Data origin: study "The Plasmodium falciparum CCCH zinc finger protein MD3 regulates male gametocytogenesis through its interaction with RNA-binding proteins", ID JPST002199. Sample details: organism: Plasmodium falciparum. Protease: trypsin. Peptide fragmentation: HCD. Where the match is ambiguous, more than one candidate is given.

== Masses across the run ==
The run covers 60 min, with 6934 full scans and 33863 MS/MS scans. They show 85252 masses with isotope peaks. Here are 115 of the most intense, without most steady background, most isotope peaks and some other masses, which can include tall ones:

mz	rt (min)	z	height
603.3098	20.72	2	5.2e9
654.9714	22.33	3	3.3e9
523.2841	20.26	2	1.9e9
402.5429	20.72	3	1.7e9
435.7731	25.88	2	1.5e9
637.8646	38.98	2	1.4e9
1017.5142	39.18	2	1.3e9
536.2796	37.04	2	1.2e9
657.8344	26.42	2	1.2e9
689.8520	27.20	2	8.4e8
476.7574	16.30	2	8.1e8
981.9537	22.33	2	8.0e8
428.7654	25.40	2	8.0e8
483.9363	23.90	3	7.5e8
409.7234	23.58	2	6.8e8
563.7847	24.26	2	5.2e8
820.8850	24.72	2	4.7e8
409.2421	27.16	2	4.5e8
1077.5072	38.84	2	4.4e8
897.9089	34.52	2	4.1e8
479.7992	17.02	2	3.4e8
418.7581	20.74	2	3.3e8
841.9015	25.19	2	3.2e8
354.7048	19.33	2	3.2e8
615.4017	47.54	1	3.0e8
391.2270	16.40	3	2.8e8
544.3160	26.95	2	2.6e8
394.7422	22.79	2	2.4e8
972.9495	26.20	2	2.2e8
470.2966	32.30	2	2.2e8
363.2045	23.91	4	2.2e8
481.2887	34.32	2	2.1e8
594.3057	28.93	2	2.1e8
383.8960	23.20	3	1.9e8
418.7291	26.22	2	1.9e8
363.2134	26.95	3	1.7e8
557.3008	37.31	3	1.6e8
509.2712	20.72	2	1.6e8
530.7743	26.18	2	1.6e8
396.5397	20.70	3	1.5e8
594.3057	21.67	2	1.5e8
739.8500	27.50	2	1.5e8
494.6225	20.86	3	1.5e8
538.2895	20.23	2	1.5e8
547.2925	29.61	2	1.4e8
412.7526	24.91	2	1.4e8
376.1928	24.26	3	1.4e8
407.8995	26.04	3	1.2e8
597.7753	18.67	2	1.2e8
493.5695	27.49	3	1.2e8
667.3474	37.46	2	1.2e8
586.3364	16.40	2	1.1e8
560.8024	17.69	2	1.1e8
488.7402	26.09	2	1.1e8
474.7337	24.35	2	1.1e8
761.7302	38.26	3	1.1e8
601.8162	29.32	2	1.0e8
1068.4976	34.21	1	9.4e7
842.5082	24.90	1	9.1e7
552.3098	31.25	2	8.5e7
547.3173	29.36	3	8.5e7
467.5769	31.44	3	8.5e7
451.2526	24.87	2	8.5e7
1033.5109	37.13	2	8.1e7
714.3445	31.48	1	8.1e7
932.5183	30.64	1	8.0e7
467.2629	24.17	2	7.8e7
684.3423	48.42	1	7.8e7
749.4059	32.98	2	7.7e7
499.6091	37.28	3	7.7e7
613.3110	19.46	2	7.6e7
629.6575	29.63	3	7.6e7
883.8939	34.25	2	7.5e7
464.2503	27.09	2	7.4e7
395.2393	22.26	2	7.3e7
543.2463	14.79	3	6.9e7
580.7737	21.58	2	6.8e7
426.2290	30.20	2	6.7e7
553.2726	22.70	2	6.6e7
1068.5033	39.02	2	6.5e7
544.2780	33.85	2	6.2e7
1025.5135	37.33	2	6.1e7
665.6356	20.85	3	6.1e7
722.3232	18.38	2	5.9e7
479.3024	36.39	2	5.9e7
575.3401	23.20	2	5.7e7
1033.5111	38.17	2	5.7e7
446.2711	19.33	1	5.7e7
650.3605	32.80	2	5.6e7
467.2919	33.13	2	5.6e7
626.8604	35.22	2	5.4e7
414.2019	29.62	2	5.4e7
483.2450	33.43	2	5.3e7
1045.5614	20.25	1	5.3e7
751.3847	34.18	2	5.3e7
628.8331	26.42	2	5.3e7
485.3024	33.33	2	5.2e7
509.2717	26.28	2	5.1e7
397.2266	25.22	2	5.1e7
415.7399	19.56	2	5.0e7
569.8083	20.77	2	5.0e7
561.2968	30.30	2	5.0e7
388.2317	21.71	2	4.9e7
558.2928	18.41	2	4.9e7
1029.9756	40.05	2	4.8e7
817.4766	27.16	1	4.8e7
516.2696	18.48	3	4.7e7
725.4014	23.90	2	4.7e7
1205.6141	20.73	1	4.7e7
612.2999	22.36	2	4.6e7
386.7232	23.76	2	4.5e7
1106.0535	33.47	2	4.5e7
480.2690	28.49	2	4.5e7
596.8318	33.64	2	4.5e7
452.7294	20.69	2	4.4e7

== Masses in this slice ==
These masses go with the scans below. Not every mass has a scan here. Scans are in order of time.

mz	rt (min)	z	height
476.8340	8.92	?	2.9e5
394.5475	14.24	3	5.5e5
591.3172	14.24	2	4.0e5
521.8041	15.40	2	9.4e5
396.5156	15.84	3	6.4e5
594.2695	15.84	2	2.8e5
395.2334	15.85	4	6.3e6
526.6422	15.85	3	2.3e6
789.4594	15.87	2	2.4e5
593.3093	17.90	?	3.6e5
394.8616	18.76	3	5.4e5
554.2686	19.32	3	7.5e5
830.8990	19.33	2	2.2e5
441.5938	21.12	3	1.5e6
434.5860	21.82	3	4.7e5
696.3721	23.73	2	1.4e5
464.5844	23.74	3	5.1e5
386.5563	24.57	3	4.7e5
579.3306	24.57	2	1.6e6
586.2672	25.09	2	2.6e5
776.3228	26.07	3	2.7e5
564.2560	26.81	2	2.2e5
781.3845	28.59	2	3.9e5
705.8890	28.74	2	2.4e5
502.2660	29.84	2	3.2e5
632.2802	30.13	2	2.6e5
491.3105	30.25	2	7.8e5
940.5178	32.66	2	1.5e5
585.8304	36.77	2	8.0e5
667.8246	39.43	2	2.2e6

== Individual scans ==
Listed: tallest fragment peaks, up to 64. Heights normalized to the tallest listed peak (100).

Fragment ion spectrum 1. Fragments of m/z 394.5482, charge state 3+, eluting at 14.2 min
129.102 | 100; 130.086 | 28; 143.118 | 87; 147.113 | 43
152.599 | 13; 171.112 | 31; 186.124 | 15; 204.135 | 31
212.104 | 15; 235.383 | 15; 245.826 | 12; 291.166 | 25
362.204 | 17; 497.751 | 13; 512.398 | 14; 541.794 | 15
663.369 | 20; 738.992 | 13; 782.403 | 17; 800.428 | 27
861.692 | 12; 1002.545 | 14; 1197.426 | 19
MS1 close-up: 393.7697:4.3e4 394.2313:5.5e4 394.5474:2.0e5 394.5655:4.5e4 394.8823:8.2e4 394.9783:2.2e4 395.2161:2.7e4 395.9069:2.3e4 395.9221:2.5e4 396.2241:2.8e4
Fragment ions: 147.11 = y(1) +K, 204.14 = y(2) +G, 291.17 = y(3) +S, 362.20 = y(4) +A, 663.37 = y(7) +TSL, 800.43 = y(8) +H, 171.11 = b(2) +VA, 129.10 = y(1)-H2O, 130.09 = y(1)-NH3, 186.12 = y(2)-H2O, 497.75 = y(10)-NH3^2+, 143.12 = a(2), 212.10 = internal-PN
Proposed sequence: VAPNHTSLASGK
Probability: 99%

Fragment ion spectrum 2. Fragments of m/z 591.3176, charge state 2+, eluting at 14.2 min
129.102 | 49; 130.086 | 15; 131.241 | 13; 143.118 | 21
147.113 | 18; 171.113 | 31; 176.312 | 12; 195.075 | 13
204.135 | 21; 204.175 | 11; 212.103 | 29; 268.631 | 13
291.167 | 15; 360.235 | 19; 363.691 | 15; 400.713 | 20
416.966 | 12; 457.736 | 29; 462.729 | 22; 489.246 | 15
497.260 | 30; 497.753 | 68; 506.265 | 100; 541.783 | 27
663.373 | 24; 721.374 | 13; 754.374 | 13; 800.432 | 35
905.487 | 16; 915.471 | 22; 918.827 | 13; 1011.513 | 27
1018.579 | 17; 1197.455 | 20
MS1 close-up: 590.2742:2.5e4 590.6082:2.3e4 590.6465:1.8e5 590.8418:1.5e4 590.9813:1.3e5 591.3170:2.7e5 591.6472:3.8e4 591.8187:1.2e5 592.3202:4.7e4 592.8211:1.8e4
The same neutral mass as scan 1, in a different charge state and at about the same time. The peaks in common include scan 1's b(2), y(1), y(2), y(3), y(7) and y(8).
Fragment ions: 147.11 = y(1) +K, 204.14 = y(2) +G, 291.17 = y(3) +S, 663.37 = y(7), 800.43 = y(8) +H, 400.71 = y(8)^2+, 457.74 = y(9)^2+ +N, 1011.51 = y(10) +P, 506.27 = y(10)^2+, 541.78 = y(11)^2+ +A, 171.11 = b(2) +VA, 129.10 = y(1)-H2O, 130.09 = y(1)-NH3, 497.26 = y(10)-H2O^2+, 497.75 = y(10)-NH3^2+, 143.12 = a(2), 212.10 = internal-PN
Proposed sequence: VAPNHTSLASGK
Probability: 99%

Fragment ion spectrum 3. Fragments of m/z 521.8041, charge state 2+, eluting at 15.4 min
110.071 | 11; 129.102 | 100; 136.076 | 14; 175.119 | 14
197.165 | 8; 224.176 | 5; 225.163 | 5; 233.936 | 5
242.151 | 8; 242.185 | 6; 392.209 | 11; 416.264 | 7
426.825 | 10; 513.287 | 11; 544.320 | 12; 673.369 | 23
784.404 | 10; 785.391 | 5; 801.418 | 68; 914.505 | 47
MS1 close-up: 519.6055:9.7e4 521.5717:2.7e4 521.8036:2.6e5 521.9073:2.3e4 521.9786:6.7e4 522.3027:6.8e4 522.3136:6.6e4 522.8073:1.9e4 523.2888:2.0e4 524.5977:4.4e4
Fragment ions: 175.12 = y(1) +R, 416.26 = y(3) +LQ, 544.32 = y(4) +Q, 673.37 = y(5) +E, 801.42 = y(6) +Q, 914.51 = y(7) +L, 242.19 = b(2) +KL, 784.40 = y(6)-NH3, 392.21 = y(6)-H2O^2+, 224.18 = b(2)-H2O, 225.16 = b(2)-NH3, 513.29 = prec-NH3^2+, 242.15 = internal-LQ
Proposed sequence: KLQEQLQR
Probability: 99%

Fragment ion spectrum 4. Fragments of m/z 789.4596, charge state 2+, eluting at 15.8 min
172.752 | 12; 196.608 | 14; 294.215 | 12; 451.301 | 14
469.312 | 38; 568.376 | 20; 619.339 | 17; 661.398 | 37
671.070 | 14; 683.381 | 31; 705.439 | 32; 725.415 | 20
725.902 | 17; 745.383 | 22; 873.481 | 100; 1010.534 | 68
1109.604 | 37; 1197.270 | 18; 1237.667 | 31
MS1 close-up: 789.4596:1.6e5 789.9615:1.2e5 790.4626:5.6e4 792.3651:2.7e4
Fragment ions: 661.40 = y(6), 873.48 = y(8) +PD, 1010.53 = y(9) +H, 1109.60 = y(10) +V, 1237.67 = y(11) +Q, 619.34 = y(11)^2+, 683.38 = y(12)^2+ +K, 469.31 = b(4), 568.38 = b(5) +V, 705.44 = b(6) +H, 451.30 = b(4)-H2O
Proposed sequence: VLKQVHPDTGISRK
Probability: 90%

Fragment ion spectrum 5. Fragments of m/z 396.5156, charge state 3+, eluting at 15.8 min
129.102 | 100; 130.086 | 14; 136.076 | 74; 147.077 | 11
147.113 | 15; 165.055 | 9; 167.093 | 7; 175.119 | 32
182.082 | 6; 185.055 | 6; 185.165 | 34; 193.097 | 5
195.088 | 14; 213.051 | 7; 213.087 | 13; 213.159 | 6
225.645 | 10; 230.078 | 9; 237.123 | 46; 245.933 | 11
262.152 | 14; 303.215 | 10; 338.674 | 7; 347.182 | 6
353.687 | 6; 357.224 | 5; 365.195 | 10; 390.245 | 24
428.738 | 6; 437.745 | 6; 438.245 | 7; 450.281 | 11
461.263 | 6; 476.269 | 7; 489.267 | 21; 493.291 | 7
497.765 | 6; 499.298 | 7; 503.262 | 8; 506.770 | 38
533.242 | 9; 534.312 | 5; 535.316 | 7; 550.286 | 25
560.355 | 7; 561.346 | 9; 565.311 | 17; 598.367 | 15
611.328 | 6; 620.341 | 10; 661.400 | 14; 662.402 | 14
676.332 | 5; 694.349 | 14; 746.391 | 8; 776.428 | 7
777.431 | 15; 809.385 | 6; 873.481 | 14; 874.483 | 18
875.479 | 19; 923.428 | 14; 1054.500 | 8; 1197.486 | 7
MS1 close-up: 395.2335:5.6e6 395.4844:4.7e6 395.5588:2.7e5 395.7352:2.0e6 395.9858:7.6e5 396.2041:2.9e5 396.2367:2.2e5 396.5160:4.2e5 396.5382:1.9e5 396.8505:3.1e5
Fragment ions: 175.12 = y(1) +R, 303.22 = y(2) +K, 450.28 = y(3) +F, 225.65 = y(3)^2+, 565.31 = y(4) +D, 694.35 = y(5) +E, 923.43 = y(7) +DN, 676.33 = y(5)-H2O, 338.67 = y(5)-H2O^2+, 237.12 = a(2), 136.08 = immonium Y
Proposed sequence: TYDNEDFKR
Probability: 99%

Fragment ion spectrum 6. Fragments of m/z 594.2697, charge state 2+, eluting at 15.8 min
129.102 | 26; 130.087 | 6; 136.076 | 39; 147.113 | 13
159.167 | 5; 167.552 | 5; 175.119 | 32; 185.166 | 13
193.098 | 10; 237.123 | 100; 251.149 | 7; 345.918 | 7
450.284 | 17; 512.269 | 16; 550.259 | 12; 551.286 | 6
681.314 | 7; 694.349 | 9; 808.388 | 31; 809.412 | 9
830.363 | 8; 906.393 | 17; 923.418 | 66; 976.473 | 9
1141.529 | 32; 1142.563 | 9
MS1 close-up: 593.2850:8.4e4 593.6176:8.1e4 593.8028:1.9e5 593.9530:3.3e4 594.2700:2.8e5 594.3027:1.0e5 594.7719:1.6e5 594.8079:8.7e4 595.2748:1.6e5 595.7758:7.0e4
Same neutral mass as scan 5, in a different charge state and at about the same time. Recurring here: scan 5's y(1), y(3), y(5) and y(7).
Fragment ions: 175.12 = y(1) +R, 450.28 = y(3) +FK, 694.35 = y(5) +ED, 808.39 = y(6) +N, 923.42 = y(7) +D, 906.39 = y(7)-NH3, 237.12 = a(2), 136.08 = immonium Y
Proposed sequence: TYDNEDFKR
Probability: 99%

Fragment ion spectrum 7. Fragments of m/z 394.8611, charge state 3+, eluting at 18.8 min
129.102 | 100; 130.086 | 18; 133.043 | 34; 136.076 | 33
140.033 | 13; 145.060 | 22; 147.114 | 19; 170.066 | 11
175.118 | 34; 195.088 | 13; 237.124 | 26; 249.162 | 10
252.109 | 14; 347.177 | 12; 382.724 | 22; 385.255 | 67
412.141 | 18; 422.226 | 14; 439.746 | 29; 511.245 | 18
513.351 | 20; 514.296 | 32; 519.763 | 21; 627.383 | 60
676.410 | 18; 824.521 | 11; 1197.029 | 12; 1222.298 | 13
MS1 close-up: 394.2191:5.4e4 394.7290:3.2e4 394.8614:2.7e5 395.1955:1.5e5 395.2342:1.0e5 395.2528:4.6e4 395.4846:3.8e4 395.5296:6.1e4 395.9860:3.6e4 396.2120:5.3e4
Fragment ions: 175.12 = y(1) +R, 385.26 = y(3) +PL, 514.30 = y(4) +E, 627.38 = y(5) +L, 382.72 = y(6)^2+ +H, 439.75 = y(8)^2+ +GG, 519.76 = y(9)^2+ +C[Carbamidomethyl], 145.06 = b(2) +GS, 511.25 = y(9)-NH3^2+, 195.09 = internal-GH, 252.11 = internal-GGH, 412.14 = internal-C[Carbamidomethyl]GGH, 133.04 = immonium C(cam)
Proposed sequence: GSC[Carbamidomethyl]GGHLEPLR
Probability: 99%

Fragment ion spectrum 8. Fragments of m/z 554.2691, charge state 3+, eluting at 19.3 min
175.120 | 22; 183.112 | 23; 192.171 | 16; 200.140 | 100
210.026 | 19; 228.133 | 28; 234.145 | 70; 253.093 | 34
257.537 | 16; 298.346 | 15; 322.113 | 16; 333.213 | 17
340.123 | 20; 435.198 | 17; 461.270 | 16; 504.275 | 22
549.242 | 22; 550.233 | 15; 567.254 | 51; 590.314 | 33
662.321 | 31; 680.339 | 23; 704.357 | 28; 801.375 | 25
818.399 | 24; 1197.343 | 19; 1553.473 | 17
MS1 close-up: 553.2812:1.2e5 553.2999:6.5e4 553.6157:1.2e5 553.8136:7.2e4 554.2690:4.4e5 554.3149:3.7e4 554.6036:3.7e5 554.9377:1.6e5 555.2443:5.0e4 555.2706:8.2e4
Fragment ions: 234.15 = y(2) +SK, 333.21 = y(3) +V, 461.27 = y(4) +Q, 590.31 = y(5) +E, 704.36 = y(6) +N, 818.40 = y(7) +N, 228.13 = b(2) +NI, 567.25 = b(5) +DHS, 680.34 = b(6) +I, 801.38 = y(7)-NH3, 549.24 = b(5)-H2O, 550.23 = b(5)-NH3, 662.32 = b(6)-H2O, 200.14 = a(2), 253.09 = internal-DH, 322.11 = internal-DHS-H2O, 340.12 = internal-DHS
Proposed sequence: NIDHSIYNNEQVSK
Probability: 99%

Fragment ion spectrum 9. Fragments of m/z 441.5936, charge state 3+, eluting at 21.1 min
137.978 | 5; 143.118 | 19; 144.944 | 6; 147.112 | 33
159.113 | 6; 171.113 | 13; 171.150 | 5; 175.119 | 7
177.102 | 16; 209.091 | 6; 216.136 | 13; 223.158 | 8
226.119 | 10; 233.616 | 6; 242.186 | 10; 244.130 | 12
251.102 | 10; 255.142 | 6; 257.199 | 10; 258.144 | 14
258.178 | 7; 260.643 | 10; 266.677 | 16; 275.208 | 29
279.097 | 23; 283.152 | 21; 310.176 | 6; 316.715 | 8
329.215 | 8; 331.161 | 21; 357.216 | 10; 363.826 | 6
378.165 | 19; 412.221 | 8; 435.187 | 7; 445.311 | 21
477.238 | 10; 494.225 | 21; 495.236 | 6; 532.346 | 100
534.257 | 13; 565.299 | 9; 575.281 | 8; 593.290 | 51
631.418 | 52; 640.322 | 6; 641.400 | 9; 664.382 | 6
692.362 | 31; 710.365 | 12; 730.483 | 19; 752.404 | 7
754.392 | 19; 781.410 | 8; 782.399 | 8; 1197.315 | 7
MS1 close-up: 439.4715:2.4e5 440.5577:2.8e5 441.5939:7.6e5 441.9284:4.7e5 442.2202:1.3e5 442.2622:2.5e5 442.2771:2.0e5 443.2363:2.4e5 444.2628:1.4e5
Fragment ions: 147.11 = y(1) +K, 275.21 = y(2) +K, 445.31 = y(4) +GL, 223.16 = y(4)^2+, 532.35 = y(5) +S, 266.68 = y(5)^2+, 631.42 = y(6) +V, 730.48 = y(7) +V, 216.14 = b(2) +SK, 331.16 = b(3) +D, 494.23 = b(4) +Y, 593.29 = b(5) +V, 692.36 = b(6) +V, 257.20 = y(2)-H2O, 258.18 = y(2)-NH3, 575.28 = b(5)-H2O, 565.30 = a(5), 143.12 = internal-GL-CO, 171.11 = internal-GL, 242.19 = internal-LK, 244.13 = internal-KD, 251.10 = internal-DY-CO, 258.14 = internal-SGL, 279.10 = internal-DY, 357.22 = internal-VSGL, 378.17 = internal-DYV, 477.24 = internal-DYVV
Proposed sequence: SKDYVVVSGLKK
Probability: 99%

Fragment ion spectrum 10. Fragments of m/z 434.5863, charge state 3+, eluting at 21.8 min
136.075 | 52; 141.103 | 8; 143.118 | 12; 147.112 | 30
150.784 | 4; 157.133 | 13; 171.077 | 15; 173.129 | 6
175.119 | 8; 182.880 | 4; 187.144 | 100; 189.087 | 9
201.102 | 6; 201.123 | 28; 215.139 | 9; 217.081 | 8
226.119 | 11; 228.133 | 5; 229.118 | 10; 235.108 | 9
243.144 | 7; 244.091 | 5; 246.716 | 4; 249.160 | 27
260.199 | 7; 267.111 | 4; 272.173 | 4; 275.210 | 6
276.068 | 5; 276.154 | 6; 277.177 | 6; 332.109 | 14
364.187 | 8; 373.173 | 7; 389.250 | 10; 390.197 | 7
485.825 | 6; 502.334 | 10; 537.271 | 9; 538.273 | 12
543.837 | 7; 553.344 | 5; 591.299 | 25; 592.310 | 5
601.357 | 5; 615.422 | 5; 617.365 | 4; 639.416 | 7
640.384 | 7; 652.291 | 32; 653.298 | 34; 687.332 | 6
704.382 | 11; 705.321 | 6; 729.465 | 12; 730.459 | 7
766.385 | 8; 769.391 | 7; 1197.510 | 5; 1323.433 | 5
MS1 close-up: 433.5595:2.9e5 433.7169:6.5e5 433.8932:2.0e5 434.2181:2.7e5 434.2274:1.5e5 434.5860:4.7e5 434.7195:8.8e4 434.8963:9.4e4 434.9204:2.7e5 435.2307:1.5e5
Fragment ions: 147.11 = y(1) +K, 275.21 = y(2) +K, 389.25 = y(3) +N, 502.33 = y(4) +I, 615.42 = y(5) +I, 729.47 = y(6) +N, 485.83 = y(8)^2+ +LK, 217.08 = b(2) +TD, 332.11 = b(3) +D, 687.33 = b(6) +LKN, 189.09 = a(2)
Proposed sequence: TDDLKNIINKK
Probability: 99%

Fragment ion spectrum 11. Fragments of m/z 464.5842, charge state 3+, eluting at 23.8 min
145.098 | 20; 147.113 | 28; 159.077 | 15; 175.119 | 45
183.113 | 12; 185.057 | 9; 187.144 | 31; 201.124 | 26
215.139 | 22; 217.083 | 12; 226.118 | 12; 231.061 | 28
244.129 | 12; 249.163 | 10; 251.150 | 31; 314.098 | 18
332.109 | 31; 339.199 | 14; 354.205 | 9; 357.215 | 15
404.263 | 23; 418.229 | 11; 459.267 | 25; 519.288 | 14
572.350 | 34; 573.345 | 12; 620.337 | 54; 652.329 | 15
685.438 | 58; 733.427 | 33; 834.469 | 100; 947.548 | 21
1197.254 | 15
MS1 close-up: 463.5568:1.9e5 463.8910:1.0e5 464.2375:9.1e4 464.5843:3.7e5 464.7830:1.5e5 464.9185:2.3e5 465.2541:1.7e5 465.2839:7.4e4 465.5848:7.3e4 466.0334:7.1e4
Fragment ions: 175.12 = y(1) +R, 404.26 = y(3) +TK, 519.29 = y(4) +D, 620.34 = y(5) +T, 733.43 = y(6) +I, 834.47 = y(7) +T, 947.55 = y(8) +I, 201.12 = a(2), 314.10 = internal-DDT-H2O, 332.11 = internal-DDT
Proposed sequence: IDDTITITDTKR
Probability: 99%
Another precursor seems to contribute: DKLINIGR (2+), giving 244.13 = b(2), 357.22 = b(3), 459.27 = y(4), 572.35 = y(5), 685.44 = y(6)

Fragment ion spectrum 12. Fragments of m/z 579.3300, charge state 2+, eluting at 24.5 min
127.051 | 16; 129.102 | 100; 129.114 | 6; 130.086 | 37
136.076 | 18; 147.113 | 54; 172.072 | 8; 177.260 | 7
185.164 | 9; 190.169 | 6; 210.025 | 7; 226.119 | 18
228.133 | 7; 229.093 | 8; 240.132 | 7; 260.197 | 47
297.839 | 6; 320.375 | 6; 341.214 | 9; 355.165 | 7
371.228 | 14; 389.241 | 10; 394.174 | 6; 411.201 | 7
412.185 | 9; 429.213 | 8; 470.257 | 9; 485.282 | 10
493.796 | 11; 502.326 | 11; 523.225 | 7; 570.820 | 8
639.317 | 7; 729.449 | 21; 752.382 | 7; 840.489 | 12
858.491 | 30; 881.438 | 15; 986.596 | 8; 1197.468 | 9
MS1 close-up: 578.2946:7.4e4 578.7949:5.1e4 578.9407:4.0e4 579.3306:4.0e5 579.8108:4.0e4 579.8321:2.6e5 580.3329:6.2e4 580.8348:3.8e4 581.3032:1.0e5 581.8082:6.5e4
Fragment ions: 147.11 = y(1) +K, 260.20 = y(2) +I, 389.24 = y(3) +E, 502.33 = y(4) +L, 729.45 = y(6) +NI, 858.49 = y(7) +E, 986.60 = y(8) +K, 493.80 = y(8)^2+, 172.07 = b(2) +GN, 429.21 = b(4) +KE, 129.10 = y(1)-H2O, 130.09 = y(1)-NH3, 371.23 = y(3)-H2O, 840.49 = y(7)-H2O, 485.28 = y(8)-NH3^2+, 411.20 = b(4)-H2O, 412.19 = b(4)-NH3, 639.32 = b(6)-NH3, 752.38 = b(7)-NH3, 881.44 = b(8)-NH3, 570.82 = prec-NH3^2+, 228.13 = internal-NI
Proposed sequence: GNKENILEIK
Probability: 99%

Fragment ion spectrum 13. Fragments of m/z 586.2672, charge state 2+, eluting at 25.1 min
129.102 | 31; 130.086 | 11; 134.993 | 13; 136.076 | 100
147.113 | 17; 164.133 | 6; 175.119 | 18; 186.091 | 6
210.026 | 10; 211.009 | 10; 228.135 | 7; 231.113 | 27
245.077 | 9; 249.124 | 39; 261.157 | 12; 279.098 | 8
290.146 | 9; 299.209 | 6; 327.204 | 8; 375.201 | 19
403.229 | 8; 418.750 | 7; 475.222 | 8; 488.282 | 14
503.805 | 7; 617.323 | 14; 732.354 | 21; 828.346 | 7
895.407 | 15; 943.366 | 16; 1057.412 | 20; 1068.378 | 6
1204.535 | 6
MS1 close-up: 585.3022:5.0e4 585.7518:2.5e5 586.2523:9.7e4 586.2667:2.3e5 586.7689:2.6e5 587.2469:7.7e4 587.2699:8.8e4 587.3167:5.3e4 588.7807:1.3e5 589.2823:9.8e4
Fragment ions: 147.11 = y(1) +K, 261.16 = y(2) +N, 375.20 = y(3) +N, 488.28 = y(4) +L, 617.32 = y(5) +E, 732.35 = y(6) +D, 895.41 = y(7) +Y, 129.10 = y(1)-H2O, 130.09 = y(1)-NH3, 249.12 = a(2), 228.14 = internal-LN, 245.08 = internal-DE, 279.10 = internal-YD, 136.08 = immonium Y
Proposed sequence: EFYDELNNK
Probability: 99%

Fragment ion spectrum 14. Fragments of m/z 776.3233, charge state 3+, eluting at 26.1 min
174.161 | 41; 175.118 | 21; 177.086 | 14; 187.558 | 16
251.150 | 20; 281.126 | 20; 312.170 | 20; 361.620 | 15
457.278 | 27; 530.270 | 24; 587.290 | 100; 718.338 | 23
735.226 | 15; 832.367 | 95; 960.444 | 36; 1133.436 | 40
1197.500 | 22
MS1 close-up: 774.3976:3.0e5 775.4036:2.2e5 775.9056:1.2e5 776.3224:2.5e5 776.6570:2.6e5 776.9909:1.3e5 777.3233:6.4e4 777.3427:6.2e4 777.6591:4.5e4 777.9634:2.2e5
Fragment ions: 175.12 = y(1) +R, 530.27 = y(6), 587.29 = y(7) +G, 718.34 = y(8) +M, 832.37 = y(10) +GG, 960.44 = y(11) +Q, 1133.44 = b(9), 312.17 = y(3)-NH3
Proposed sequence: KMYDMYGEDYAQGGMGGGSPGR
Probability: 90%

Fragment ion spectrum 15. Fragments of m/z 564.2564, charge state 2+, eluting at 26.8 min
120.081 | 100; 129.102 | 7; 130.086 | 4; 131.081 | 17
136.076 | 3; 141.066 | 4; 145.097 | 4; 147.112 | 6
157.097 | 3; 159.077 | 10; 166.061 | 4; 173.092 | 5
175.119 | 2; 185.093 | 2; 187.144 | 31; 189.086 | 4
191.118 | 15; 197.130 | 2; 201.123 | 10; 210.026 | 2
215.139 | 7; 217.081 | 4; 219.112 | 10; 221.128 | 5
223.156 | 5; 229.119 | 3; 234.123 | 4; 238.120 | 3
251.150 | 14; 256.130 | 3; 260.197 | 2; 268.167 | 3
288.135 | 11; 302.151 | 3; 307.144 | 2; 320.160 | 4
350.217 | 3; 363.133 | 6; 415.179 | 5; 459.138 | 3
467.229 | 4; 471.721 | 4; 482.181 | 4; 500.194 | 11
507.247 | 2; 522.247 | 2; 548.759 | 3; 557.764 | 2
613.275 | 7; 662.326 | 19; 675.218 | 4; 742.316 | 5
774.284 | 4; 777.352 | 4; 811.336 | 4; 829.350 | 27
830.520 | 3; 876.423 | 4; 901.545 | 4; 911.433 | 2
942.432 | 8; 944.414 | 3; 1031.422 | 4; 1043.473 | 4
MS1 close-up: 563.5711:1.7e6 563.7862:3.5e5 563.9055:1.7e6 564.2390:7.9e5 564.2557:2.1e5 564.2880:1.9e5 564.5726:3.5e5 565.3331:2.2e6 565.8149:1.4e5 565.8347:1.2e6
Fragment ions: no ion series assigned
Proposed sequence: unidentified

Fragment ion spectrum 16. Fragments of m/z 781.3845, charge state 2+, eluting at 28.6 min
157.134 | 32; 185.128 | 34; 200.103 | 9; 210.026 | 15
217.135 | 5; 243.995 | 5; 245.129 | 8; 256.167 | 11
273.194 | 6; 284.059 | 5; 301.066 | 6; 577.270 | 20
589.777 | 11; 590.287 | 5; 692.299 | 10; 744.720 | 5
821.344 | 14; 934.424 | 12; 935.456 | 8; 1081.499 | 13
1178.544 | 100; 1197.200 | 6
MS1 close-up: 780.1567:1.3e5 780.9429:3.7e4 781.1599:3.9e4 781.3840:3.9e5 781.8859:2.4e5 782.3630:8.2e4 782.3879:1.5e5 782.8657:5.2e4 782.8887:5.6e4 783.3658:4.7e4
Fragment ions: 577.27 = y(5), 692.30 = y(6) +D, 821.34 = y(7) +E, 934.42 = y(8) +L, 1081.50 = y(9) +F, 1178.54 = y(10) +P, 589.78 = y(10)^2+, 185.13 = b(2) +AI, 256.17 = b(3) +A, 157.13 = a(2), 200.10 = internal-AQ, 217.14 = internal-PF-CO, 245.13 = internal-PF
Proposed sequence: AIAQPFLEDSNNSR
Probability: 99%

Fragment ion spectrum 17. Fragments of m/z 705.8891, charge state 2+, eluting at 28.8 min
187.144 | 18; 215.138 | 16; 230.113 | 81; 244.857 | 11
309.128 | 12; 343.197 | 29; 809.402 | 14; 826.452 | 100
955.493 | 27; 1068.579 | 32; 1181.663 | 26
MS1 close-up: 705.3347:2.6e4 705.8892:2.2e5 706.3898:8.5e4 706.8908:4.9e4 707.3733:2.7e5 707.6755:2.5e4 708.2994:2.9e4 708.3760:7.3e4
Fragment ions: 826.45 = y(6), 1068.58 = y(8) +EI, 1181.66 = y(9) +L, 230.11 = b(2) +QT, 343.20 = b(3) +L, 187.14 = internal-TL-CO, 215.14 = internal-TL
Proposed sequence: QTLEILKYM[Oxidation]QK
Probability: 90%

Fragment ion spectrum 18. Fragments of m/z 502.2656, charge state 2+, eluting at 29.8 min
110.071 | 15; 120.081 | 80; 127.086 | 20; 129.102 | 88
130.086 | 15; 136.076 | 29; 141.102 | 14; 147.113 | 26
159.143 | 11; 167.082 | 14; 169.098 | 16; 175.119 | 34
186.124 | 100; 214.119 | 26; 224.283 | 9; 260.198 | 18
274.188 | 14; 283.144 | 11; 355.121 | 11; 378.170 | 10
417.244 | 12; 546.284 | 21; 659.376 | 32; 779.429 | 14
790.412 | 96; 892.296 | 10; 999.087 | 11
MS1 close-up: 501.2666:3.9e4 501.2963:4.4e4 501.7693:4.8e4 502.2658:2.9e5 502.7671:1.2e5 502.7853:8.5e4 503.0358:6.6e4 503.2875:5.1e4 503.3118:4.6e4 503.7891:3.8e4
Fragment ions: 175.12 = y(1) +R, 417.24 = y(3) +LE, 546.28 = y(4) +E, 659.38 = y(5) +I, 790.41 = y(6) +M, 214.12 = b(2) +NV, 186.12 = a(2)
Proposed sequence: NVMIELER
Probability: 99%

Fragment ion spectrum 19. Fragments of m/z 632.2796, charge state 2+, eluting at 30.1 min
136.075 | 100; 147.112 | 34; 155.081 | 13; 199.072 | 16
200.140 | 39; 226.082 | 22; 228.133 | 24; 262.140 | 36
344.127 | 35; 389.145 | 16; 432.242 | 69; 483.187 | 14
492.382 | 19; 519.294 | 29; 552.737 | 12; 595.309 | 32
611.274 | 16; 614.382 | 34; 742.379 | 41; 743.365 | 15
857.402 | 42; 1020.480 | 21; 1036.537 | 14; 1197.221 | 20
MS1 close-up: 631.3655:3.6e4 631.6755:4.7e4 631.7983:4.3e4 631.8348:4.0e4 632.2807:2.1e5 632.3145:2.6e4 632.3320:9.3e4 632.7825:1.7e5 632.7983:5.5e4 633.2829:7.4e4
Fragment ions: 147.11 = y(1) +K, 262.14 = y(2) +D, 432.24 = y(4) +GL, 595.31 = y(5) +Y, 742.38 = y(6) +F, 857.40 = y(7) +D, 1020.48 = y(8) +Y, 226.08 = b(2)-H2O, 389.15 = b(3)-H2O, 483.19 = internal-DFYG, 136.08 = immonium Y
Proposed sequence: ENYDFYGLDK
Probability: 99%

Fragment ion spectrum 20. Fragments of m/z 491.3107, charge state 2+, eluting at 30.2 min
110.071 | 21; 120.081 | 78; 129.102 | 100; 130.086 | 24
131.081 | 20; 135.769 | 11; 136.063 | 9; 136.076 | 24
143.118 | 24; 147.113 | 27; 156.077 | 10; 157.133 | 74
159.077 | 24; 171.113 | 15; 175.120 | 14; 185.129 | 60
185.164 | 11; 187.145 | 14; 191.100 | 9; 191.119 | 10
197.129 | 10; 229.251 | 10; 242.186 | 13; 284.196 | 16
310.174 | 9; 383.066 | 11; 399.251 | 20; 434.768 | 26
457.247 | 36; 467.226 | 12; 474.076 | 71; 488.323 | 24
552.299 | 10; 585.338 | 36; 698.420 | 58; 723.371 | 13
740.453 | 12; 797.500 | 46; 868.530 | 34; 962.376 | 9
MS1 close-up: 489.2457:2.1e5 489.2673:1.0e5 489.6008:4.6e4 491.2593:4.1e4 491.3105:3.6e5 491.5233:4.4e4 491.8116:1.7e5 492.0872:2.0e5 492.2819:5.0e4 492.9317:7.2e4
Fragment ions: 147.11 = y(1) +K, 310.17 = y(2) +Y, 457.25 = y(3) +F, 585.34 = y(4) +K, 698.42 = y(5) +L, 797.50 = y(6) +V, 399.25 = y(6)^2+, 868.53 = y(7) +A, 434.77 = y(7)^2+, 185.13 = b(2) +LA, 284.20 = b(3) +V, 129.10 = y(1)-H2O, 130.09 = y(1)-NH3, 157.13 = a(2), 143.12 = internal-AV-CO, 171.11 = internal-AV, 242.19 = internal-LK, 488.32 = internal-VLKF, 120.08 = immonium F, 136.08 = immonium Y
Proposed sequence: LAVLKFYK
Probability: 99%

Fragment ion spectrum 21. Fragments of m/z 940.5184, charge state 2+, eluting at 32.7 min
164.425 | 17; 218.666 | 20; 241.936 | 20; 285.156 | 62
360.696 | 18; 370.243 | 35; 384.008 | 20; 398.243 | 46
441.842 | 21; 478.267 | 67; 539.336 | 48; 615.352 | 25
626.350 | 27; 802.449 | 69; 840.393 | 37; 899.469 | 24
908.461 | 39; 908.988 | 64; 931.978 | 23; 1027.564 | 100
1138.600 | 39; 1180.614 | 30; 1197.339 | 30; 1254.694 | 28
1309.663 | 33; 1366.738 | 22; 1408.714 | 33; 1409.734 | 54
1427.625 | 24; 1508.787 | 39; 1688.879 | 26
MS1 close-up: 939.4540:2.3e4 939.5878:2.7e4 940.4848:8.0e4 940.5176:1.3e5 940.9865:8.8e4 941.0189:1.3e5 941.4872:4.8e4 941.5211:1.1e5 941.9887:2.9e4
Fragment ions: 478.27 = y(4), 802.45 = y(7) +PLN, 1027.56 = y(9) +PQ, 1254.69 = y(11) +VQ, 285.16 = b(3) +VAN, 398.24 = b(4) +I, 626.35 = b(6) +VE, 1138.60 = y(10)-NH3
Proposed sequence: VANIVEVQPQPLNPAYK
Probability: 90%

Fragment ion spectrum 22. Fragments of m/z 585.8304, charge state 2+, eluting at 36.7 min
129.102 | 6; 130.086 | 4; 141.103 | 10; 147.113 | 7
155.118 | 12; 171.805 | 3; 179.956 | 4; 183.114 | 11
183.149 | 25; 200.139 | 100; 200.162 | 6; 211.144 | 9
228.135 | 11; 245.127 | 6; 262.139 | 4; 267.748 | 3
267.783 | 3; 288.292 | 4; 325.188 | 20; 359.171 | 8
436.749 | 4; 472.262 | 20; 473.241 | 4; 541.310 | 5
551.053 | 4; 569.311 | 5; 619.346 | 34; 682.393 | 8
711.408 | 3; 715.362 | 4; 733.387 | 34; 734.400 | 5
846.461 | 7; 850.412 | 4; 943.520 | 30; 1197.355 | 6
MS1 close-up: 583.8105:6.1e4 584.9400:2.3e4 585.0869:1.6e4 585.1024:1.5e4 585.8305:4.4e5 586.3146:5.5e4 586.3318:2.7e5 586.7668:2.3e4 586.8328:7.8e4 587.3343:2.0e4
Fragment ions: 147.11 = y(1) +K, 262.14 = y(2) +D, 619.35 = y(5) +PFI, 733.39 = y(6) +N, 846.46 = y(7) +I, 943.52 = y(8) +P, 472.26 = y(8)^2+, 228.14 = b(2) +NI, 325.19 = b(3) +P, 129.10 = y(1)-H2O, 130.09 = y(1)-NH3, 200.14 = a(2), 183.15 = internal-IP-CO, 211.14 = internal-IP, 245.13 = internal-PF, 359.17 = internal-NPF, 473.24 = internal-PFID, 569.31 = internal-PINPF, 682.39 = internal-PINPFI
Proposed sequence: NIPINPFIDK
Probability: 99%

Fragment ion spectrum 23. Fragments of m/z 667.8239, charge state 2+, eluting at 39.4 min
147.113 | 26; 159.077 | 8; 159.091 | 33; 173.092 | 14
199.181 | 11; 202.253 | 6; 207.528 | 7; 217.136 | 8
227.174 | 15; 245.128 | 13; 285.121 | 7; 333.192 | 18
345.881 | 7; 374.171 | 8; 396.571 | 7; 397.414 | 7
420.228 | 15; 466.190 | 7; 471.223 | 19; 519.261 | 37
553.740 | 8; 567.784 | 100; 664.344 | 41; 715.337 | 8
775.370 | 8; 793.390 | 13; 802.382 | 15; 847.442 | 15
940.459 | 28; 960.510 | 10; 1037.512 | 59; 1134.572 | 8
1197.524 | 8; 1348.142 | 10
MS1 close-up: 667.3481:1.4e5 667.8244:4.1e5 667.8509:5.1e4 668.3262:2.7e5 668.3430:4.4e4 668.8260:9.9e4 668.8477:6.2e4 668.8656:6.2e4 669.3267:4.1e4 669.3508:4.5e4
Fragment ions: 147.11 = y(1) +K, 333.19 = y(2) +W, 420.23 = y(3) +S, 664.34 = y(5) +PF, 793.39 = y(6) +E, 940.46 = y(7) +F, 1037.51 = y(8) +P, 519.26 = y(8)^2+, 1134.57 = y(9) +P, 567.78 = y(9)^2+, 775.37 = y(6)-H2O, 173.09 = a(2), 217.14 = internal-PF-CO, 245.13 = internal-PF, 374.17 = internal-PFE, 471.22 = internal-PPFE, 159.09 = immonium W
Proposed sequence: EAPPFEPFSWK
Probability: 99%

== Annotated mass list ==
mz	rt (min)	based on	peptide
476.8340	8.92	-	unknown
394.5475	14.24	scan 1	VAPNHTSLASGK
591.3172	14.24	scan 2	VAPNHTSLASGK
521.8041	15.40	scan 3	KLQEQLQR
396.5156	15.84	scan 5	TYDNEDFKR
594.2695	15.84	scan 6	TYDNEDFKR
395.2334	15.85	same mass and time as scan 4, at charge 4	VLKQVHPDTGISRK
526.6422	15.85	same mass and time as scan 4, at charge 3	VLKQVHPDTGISRK
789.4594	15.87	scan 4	VLKQVHPDTGISRK
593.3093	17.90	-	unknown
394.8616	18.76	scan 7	GSC[Carbamidomethyl]GGHLEPLR
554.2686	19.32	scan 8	NIDHSIYNNEQVSK
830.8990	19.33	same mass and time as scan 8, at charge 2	NIDHSIYNNEQVSK
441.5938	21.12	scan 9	SKDYVVVSGLKK
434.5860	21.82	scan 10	TDDLKNIINKK
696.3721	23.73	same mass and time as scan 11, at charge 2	IDDTITITDTKR
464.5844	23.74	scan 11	IDDTITITDTKR
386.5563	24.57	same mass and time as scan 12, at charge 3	GNKENILEIK
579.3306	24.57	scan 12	GNKENILEIK
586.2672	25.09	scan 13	EFYDELNNK
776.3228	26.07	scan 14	KMYDMYGEDYAQGGMGGGSPGR
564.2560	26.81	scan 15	unknown
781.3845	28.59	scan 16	AIAQPFLEDSNNSR
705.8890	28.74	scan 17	QTLEILKYM[Oxidation]QK
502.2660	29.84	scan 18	NVMIELER
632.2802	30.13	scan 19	ENYDFYGLDK
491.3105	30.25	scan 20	LAVLKFYK
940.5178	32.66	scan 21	VANIVEVQPQPLNPAYK
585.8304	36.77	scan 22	NIPINPFIDK
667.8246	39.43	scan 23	EAPPFEPFSWK